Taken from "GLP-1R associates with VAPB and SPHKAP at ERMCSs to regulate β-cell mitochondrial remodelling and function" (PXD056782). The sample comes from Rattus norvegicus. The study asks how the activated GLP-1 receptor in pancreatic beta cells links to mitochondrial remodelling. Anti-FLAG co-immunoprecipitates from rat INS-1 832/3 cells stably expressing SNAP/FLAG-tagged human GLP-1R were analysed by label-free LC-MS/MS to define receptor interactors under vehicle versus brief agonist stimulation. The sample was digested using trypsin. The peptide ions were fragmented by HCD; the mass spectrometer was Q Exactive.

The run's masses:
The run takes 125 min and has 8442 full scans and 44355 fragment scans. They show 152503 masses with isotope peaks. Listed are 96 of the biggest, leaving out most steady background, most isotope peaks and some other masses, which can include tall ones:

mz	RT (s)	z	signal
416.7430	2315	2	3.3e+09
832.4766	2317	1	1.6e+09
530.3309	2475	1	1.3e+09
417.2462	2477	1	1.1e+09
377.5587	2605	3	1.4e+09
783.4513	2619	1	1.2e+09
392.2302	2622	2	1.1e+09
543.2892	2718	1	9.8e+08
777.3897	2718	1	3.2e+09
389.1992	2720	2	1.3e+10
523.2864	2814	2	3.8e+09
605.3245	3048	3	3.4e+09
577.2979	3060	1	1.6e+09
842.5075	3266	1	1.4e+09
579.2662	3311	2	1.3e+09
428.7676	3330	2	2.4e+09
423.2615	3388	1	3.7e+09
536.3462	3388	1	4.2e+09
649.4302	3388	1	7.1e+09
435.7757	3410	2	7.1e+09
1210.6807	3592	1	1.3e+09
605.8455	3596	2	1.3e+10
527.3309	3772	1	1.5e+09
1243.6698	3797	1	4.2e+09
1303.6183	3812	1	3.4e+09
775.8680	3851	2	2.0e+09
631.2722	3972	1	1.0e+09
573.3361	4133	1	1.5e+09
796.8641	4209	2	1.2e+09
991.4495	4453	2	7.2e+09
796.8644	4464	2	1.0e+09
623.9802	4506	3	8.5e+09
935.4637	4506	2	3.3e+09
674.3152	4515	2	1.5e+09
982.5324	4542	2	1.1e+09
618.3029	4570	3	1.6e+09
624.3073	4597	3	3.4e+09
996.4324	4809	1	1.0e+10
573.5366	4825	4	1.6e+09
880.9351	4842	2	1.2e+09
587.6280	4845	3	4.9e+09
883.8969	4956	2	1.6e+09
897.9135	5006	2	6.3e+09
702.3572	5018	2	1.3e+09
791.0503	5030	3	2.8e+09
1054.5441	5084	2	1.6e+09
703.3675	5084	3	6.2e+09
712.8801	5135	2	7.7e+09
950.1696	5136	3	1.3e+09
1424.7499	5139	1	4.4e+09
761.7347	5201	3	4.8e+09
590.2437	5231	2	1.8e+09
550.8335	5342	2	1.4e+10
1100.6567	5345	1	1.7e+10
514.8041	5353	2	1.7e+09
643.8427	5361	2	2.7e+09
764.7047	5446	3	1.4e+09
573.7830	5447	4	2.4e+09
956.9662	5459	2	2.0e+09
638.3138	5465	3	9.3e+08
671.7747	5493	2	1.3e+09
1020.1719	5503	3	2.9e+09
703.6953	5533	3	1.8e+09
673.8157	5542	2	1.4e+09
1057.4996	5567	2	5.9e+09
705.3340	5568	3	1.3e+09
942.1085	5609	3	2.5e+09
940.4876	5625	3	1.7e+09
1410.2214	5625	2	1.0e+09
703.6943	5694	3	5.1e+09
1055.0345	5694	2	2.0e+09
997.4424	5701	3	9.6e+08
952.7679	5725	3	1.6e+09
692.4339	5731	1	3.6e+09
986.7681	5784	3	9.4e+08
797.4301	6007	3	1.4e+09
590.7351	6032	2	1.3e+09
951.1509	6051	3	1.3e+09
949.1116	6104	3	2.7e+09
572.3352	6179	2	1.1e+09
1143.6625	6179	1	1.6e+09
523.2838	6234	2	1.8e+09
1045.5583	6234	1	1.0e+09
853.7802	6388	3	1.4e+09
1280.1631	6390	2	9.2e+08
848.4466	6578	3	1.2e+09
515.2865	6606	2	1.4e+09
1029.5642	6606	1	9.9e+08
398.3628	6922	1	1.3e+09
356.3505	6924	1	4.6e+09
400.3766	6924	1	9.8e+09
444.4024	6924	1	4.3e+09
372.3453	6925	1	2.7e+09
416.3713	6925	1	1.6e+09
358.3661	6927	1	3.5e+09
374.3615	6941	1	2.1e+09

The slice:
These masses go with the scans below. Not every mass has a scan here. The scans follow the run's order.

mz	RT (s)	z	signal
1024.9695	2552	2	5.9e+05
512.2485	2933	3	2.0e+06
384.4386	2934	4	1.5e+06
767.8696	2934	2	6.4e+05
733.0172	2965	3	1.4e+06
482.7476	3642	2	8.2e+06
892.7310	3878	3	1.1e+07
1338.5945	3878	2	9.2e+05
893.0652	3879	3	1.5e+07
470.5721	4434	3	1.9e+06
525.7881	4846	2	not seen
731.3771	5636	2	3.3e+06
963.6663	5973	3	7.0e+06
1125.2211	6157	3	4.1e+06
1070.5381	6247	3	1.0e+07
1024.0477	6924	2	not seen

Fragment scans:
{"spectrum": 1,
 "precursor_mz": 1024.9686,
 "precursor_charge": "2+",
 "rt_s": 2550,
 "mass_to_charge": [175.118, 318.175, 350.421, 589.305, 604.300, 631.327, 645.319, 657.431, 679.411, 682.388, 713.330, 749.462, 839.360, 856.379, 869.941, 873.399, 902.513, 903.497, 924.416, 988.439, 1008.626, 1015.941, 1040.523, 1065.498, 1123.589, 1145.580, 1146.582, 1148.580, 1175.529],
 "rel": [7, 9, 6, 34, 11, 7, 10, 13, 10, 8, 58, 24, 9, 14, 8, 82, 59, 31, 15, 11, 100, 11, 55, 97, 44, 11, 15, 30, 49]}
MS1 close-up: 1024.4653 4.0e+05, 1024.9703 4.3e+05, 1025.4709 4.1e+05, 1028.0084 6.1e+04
Marked peaks: 318.175 -> y3, 604.300 -> y6, 645.319 -> b6, 856.379 -> y9-NH3, 873.399 -> y9, 988.439 -> y10, 1015.941 -> p-NH3^2, 1175.529 -> b10
Candidate: KTEQSAWTQDPGDTNANGK isolated at M+1 - fairly confident

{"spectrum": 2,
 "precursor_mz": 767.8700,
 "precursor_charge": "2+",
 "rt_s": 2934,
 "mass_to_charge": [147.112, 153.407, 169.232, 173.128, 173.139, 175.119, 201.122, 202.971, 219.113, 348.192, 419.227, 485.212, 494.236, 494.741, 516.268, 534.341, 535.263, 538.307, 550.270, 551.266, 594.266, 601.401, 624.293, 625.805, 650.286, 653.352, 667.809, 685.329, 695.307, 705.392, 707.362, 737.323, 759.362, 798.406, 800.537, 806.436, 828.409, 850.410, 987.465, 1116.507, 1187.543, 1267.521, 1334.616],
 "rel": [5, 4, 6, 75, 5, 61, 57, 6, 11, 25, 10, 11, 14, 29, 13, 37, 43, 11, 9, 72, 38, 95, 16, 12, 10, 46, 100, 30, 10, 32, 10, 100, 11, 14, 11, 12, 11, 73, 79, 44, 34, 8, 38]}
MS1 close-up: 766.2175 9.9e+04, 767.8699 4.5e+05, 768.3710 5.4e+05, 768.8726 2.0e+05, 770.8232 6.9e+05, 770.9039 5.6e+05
Marked peaks: 173.128 -> a2, 175.119 -> y1, 201.122 -> b2, 219.113 -> internal FA, 348.192 -> b3, 419.227 -> b4, 485.212 -> internal FAEH, 494.236 -> y8^2, 535.263 -> y4, 650.286 -> y5, 667.809 -> y11^2, 685.329 -> b6, 737.323 -> y6, 759.362 -> p-NH3^2, 798.406 -> b7, 850.410 -> y7, 987.465 -> y8, 1116.507 -> y9, 1187.543 -> y10, 1334.616 -> y11
Candidate: TVFAEHISDECKR - confident

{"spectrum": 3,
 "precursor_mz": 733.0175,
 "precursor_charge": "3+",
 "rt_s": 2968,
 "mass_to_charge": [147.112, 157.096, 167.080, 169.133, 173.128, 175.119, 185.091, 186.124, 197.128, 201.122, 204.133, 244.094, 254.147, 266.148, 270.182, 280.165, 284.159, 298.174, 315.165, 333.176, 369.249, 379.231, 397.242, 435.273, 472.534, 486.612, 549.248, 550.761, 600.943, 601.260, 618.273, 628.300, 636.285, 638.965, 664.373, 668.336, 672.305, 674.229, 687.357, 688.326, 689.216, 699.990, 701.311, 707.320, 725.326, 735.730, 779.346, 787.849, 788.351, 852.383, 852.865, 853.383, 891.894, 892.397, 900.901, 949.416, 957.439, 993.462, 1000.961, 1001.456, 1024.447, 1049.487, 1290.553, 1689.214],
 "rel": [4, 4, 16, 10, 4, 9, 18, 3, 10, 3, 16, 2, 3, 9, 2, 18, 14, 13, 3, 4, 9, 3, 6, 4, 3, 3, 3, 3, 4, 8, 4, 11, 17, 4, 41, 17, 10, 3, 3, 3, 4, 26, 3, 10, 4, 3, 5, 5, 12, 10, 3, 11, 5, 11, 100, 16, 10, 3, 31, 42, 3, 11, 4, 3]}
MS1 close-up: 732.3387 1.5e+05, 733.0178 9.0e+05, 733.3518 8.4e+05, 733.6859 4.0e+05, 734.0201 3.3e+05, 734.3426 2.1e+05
Marked peaks: 147.112 -> y1, 157.096 -> internal PS-CO, 167.080 -> internal PS-H2O, 169.133 -> a2, 173.128 -> internal SL-CO, 185.091 -> internal PS, 186.124 -> y2-H2O, 197.128 -> b2, 201.122 -> internal SL, 204.133 -> y2, 266.148 -> b3-H2O, 280.165 -> internal PSL-H2O, 284.159 -> b3, 298.174 -> internal PSL, 315.165 -> y3-H2O, 333.176 -> y3, 369.249 -> a4, 379.231 -> b4-H2O, 397.242 -> b4, 549.248 -> y5, 618.273 -> y6-H2O, 636.285 -> y6, 699.990 -> y20^3, 707.320 -> y7, 779.346 -> y15-NH3^2, 787.849 -> y15^2, 852.383 -> y16^2, 891.894 -> y17-H2O^2, 892.397 -> y9, 900.901 -> y17^2, 949.416 -> y10, 957.439 -> y18^2, 1000.961 -> y19^2, 1001.456 -> y19^2 isotope, 1049.487 -> y20^2, 1290.553 -> y13
Candidate: VPSLPEQRPEDGNAASSEEGK - confident

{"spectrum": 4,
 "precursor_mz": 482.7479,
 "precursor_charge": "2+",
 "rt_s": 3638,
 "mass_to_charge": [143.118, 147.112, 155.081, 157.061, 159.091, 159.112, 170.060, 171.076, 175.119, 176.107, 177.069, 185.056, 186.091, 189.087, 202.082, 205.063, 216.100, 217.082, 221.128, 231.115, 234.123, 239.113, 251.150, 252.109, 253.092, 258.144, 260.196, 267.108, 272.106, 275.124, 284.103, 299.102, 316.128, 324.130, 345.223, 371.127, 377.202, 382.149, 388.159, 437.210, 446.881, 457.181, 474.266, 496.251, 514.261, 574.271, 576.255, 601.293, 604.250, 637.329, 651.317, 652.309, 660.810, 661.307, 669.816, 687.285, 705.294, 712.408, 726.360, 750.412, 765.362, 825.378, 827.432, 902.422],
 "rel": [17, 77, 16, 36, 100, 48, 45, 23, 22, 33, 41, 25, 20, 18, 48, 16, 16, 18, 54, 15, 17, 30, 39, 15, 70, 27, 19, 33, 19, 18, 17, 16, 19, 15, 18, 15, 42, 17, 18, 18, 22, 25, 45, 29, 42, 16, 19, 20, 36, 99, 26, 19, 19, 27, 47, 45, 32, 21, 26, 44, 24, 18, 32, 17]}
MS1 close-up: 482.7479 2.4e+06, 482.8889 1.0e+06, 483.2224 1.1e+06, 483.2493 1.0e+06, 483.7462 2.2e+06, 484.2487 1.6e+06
Marked peaks: 147.112 -> y1, 253.092 -> b2, 260.196 -> y2, 382.149 -> b3-H2O, 457.181 -> b4, 576.255 -> a5, 604.250 -> b5, 687.285 -> b6-H2O, 705.294 -> b6, 712.408 -> y6, 827.432 -> y7
Candidate: HDFGFTIK - confident

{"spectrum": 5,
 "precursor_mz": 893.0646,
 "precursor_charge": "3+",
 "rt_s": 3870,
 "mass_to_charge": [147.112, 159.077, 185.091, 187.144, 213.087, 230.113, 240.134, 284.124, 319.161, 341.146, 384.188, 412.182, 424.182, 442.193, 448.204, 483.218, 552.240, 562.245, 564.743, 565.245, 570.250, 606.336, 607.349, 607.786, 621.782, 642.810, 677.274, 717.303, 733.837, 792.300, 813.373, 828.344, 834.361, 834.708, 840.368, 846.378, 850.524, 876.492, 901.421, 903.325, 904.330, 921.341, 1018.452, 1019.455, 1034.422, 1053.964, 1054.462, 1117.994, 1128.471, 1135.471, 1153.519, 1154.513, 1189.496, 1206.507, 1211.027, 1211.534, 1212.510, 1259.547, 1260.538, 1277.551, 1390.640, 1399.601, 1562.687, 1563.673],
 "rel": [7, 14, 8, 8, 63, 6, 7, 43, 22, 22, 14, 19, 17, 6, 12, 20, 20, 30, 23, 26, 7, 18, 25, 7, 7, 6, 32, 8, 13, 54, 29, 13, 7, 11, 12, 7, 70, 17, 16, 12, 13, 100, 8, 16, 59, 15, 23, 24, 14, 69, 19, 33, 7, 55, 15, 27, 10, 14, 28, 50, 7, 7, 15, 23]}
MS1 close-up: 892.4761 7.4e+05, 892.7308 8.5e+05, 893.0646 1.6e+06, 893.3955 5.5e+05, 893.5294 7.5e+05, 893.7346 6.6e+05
Marked peaks: 147.112 -> y1, 159.077 -> b2, 185.091 -> internal PD-CO, 213.087 -> internal PD, 230.113 -> internal AAS, 284.124 -> internal PDA, 319.161 -> y3, 341.146 -> internal PDAG, 412.182 -> internal PDAGA, 424.182 -> b5-H2O, 442.193 -> b5, 448.204 -> y4, 483.218 -> internal PDAGAA, 552.240 -> b7-H2O, 562.245 -> y5, 570.250 -> b7, 677.274 -> y6, 792.300 -> y7, 813.373 -> b18-NH3^2, 903.325 -> y8-H2O, 904.330 -> y8-H2O isotope, 921.341 -> y8, 1018.452 -> y19^2, 1034.422 -> y9, 1053.964 -> y20^2, 1054.462 -> y20^2 isotope, 1117.994 -> y22^2, 1135.471 -> y10, 1153.519 -> y23^2, 1189.496 -> y11-NH3, 1206.507 -> y11, 1211.027 -> y24^2, 1211.534 -> y24^2 isotope, 1259.547 -> y25^2, 1260.538 -> y12-NH3, 1277.551 -> y12, 1390.640 -> y13, 1562.687 -> y15
Candidate: GTPDAGAASEEKGDIAATLEDDNEGDK isolated at M+1 - confident

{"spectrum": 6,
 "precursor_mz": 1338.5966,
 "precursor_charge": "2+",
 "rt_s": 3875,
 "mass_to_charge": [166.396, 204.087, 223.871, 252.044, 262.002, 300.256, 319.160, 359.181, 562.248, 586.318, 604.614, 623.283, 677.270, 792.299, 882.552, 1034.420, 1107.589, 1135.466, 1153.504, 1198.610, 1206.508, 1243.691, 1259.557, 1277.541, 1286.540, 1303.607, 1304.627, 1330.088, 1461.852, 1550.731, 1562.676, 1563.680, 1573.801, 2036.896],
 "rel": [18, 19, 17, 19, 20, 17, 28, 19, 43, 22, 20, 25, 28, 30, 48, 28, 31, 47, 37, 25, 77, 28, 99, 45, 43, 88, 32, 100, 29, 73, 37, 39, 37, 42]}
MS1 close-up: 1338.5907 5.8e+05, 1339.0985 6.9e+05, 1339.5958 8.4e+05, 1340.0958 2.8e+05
Marked peaks: 319.160 -> y3, 562.248 -> y5, 623.283 -> b8-H2O, 677.270 -> y6, 792.299 -> y7, 1034.420 -> y9, 1135.466 -> y10, 1153.504 -> y23^2, 1206.508 -> y11, 1259.557 -> y25^2, 1277.541 -> y12, 1286.540 -> b14, 1330.088 -> p-NH3^2, 1562.676 -> y15, 1563.680 -> y15 isotope
Candidate: GTPDAGAASEEKGDIAATLEDDNEGDK - fairly confident

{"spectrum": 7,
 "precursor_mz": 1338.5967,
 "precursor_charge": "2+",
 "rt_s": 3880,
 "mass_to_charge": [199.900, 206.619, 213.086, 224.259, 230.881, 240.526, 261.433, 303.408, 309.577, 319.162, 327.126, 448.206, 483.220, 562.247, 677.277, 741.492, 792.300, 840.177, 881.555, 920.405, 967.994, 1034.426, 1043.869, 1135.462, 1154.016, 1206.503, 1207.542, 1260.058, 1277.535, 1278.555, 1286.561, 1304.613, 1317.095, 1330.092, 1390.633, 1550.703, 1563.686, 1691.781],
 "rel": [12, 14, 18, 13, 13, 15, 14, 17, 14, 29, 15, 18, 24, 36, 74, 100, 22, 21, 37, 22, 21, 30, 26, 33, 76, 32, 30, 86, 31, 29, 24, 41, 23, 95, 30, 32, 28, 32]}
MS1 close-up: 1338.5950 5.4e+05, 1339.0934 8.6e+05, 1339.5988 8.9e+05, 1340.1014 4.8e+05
The same precursor as scan 6 and at about the same time. The peaks in common include scan 6's y3, y5, y6, y7, y9, y10, y11 and y12.
Marked peaks: 319.162 -> y3, 448.206 -> y4, 483.220 -> internal PDAGAA, 562.247 -> y5, 677.277 -> y6, 792.300 -> y7, 1034.426 -> y9, 1135.462 -> y10, 1206.503 -> y11, 1277.535 -> y12, 1286.561 -> b14, 1330.092 -> p-NH3^2, 1390.633 -> y13
Candidate: GTPDAGAASEEKGDIAATLEDDNEGDK - fairly confident

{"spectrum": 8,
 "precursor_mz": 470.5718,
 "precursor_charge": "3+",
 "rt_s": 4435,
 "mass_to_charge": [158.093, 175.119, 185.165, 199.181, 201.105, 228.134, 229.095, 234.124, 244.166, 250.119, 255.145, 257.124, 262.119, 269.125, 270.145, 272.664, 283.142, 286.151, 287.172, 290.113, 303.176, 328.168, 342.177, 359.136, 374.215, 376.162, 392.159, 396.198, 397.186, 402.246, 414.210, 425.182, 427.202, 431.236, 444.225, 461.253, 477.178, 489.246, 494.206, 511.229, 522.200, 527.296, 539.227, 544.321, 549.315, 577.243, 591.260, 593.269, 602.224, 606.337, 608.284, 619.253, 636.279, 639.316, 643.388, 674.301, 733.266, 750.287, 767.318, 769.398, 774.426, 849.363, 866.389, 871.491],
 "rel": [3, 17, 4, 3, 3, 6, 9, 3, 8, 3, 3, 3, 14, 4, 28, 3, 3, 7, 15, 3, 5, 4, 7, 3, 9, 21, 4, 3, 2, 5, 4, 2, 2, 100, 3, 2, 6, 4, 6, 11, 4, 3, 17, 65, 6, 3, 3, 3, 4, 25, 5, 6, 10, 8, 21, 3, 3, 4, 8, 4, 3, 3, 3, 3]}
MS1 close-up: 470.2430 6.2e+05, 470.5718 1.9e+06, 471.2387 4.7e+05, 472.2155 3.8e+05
Marked peaks: 158.093 -> y1-NH3, 175.119 -> y1, 229.095 -> internal NN, 234.124 -> a2, 257.124 -> internal GAQ, 262.119 -> b2, 272.664 -> y5^2, 286.151 -> y2-NH3, 303.176 -> y2, 328.168 -> internal PMV, 359.136 -> b3-NH3, 374.215 -> y3, 376.162 -> b3, 392.159 -> internal NNY, 414.210 -> y4-NH3, 431.236 -> y4, 511.229 -> a4, 522.200 -> b4-NH3, 527.296 -> y5-NH3, 539.227 -> b4, 544.321 -> y5, 608.284 -> a5, 619.253 -> b5-NH3, 636.279 -> b5, 643.388 -> y6, 750.287 -> b6-NH3, 767.318 -> b6, 774.426 -> y7, 849.363 -> b7-NH3, 866.389 -> b7
Candidate: FNNYPMVLGAQR - confident

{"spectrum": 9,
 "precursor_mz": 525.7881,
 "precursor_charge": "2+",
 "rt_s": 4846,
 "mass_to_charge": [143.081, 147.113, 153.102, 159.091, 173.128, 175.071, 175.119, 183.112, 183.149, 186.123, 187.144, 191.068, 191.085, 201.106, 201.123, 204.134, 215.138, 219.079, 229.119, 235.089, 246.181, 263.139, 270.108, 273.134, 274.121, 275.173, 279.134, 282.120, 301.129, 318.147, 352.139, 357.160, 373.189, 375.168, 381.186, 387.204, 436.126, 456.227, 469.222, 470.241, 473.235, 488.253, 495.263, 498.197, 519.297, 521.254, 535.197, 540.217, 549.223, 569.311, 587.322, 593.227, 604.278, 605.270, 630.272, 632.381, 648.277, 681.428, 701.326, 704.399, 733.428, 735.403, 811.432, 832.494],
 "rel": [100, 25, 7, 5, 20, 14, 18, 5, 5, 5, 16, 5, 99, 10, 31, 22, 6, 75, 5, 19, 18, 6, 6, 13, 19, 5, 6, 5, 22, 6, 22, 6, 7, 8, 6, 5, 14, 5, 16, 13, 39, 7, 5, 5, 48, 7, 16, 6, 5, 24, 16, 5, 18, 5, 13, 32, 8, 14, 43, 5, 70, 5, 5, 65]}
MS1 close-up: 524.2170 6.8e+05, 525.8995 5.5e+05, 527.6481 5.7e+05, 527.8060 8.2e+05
Marked peaks: 147.113 -> y1, 191.085 -> a2, 219.079 -> b2, 246.181 -> y2, 274.121 -> internal LGC, 318.147 -> b3, 373.189 -> internal GCLV, 375.168 -> internal TLGC, 387.204 -> internal LGCL, 519.297 -> y5, 632.381 -> y6, 733.428 -> y7, 832.494 -> y8
Candidate: SMVTLGCLVK - confident

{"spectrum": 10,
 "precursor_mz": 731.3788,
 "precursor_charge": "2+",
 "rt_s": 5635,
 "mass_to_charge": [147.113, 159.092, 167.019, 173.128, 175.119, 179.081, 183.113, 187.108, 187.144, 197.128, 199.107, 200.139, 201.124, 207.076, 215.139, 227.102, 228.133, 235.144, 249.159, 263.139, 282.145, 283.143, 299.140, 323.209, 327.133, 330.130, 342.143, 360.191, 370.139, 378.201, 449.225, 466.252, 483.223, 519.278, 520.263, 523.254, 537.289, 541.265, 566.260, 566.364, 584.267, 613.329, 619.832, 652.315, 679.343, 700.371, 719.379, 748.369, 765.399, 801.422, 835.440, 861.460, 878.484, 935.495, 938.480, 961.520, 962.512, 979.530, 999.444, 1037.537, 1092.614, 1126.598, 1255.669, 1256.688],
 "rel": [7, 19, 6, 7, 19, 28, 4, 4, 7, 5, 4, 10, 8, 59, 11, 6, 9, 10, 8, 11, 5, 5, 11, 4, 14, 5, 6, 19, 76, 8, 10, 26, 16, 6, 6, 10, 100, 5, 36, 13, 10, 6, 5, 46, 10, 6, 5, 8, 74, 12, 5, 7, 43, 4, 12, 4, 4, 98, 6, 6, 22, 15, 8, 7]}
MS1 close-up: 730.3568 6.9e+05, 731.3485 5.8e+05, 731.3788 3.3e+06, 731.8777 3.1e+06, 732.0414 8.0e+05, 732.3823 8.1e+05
Marked peaks: 175.119 -> y1, 179.081 -> a1, 187.144 -> internal IT-CO, 197.128 -> internal IT-H2O, 207.076 -> b1, 215.139 -> internal IT, 342.143 -> a2, 360.191 -> internal YIT-H2O, 370.139 -> b2, 378.201 -> internal YIT, 449.225 -> y4-NH3, 466.252 -> y4, 483.223 -> b3, 520.263 -> y5-NH3, 537.289 -> y5, 566.260 -> b4-H2O, 584.267 -> b4, 619.832 -> y11-NH3^2, 652.315 -> y6, 679.343 -> b5-H2O, 748.369 -> y7-NH3, 765.399 -> y7, 861.460 -> y8-NH3, 878.484 -> y8, 961.520 -> y9-H2O, 962.512 -> y9-NH3, 979.530 -> y9, 1092.614 -> y10, 1255.669 -> y11
Candidate: (carb)-YYITIIDAPGHR - fairly confident

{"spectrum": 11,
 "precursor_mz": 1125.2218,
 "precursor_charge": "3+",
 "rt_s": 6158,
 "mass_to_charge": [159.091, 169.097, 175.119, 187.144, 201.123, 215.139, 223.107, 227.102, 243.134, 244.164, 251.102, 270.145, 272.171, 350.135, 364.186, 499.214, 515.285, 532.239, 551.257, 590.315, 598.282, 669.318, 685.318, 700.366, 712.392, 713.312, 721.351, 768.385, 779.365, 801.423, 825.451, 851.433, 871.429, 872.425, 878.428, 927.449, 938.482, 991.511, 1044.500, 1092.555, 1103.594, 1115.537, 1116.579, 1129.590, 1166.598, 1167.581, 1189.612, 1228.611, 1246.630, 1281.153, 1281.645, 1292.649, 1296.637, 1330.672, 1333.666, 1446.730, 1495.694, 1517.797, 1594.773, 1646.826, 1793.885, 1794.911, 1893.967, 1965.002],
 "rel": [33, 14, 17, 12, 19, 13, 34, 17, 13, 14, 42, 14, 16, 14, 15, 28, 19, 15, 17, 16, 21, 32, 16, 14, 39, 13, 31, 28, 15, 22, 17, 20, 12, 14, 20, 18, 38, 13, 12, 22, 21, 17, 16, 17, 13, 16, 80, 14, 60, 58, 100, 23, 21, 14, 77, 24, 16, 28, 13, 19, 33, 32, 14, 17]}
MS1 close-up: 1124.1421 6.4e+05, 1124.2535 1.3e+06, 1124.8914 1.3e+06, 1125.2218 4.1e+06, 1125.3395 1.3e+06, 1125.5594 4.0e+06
Marked peaks: 169.097 -> internal PA, 175.119 -> y1, 201.123 -> internal IS, 215.139 -> internal IE-CO, 223.107 -> a2, 243.134 -> internal IE, 251.102 -> b2, 350.135 -> internal EGY, 364.186 -> b3, 499.214 -> internal PSQAD, 532.239 -> b5-H2O, 598.282 -> internal PSQADV, 685.318 -> a6, 712.392 -> y6, 713.312 -> b6, 938.482 -> y18-NH3^2, 1092.555 -> y10, 1189.612 -> y11, 1228.611 -> y12-H2O, 1246.630 -> y12, 1281.153 -> y25^2, 1281.645 -> y25^2 isotope, 1330.672 -> y26^2, 1333.666 -> y13, 1517.797 -> y15, 1646.826 -> y16, 1793.885 -> y17
Candidate: SYIEGYVPSQADVAVFEAISGPPPADLCHALR isolated at M+1 - fairly confident

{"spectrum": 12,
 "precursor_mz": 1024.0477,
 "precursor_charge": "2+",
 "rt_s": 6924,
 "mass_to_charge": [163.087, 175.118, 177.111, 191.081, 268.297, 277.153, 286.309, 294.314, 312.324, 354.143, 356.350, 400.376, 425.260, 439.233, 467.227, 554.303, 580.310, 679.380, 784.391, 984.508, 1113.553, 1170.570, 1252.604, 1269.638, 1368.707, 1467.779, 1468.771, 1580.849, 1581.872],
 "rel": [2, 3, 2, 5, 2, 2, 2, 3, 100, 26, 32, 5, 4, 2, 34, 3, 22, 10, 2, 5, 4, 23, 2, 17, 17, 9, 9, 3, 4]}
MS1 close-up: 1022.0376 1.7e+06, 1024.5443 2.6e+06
Marked peaks: 163.087 -> a1, 175.118 -> y1, 191.081 -> b1, 277.153 -> internal YL, 354.143 -> b2, 425.260 -> y3, 439.233 -> a3, 467.227 -> b3, 554.303 -> y4, 580.310 -> b4, 679.380 -> b5, 784.391 -> y6, 984.508 -> y8, 1113.553 -> y9, 1170.570 -> y10, 1252.604 -> y11-NH3, 1269.638 -> y11, 1368.707 -> y12, 1467.779 -> y13, 1468.771 -> y13 isotope, 1580.849 -> y14
Candidate: (carb)-FYLLVVVGETVTEEHLR - fairly confident

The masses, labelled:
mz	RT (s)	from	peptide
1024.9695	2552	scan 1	KTEQSAWTQDPGDTNANGK isolated at M+1
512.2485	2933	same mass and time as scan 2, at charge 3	TVFAEHISDECKR
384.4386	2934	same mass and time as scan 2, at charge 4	TVFAEHISDECKR
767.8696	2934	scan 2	TVFAEHISDECKR
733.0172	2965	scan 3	VPSLPEQRPEDGNAASSEEGK
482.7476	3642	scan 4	HDFGFTIK
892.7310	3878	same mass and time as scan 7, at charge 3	GTPDAGAASEEKGDIAATLEDDNEGDK
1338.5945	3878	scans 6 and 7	GTPDAGAASEEKGDIAATLEDDNEGDK
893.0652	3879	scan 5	GTPDAGAASEEKGDIAATLEDDNEGDK isolated at M+1
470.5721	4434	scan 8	FNNYPMVLGAQR
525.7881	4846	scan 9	SMVTLGCLVK
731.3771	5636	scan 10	(carb)-YYITIIDAPGHR
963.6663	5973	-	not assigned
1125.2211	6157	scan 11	SYIEGYVPSQADVAVFEAISGPPPADLCHALR isolated at M+1
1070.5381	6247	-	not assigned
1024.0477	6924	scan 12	(carb)-FYLLVVVGETVTEEHLR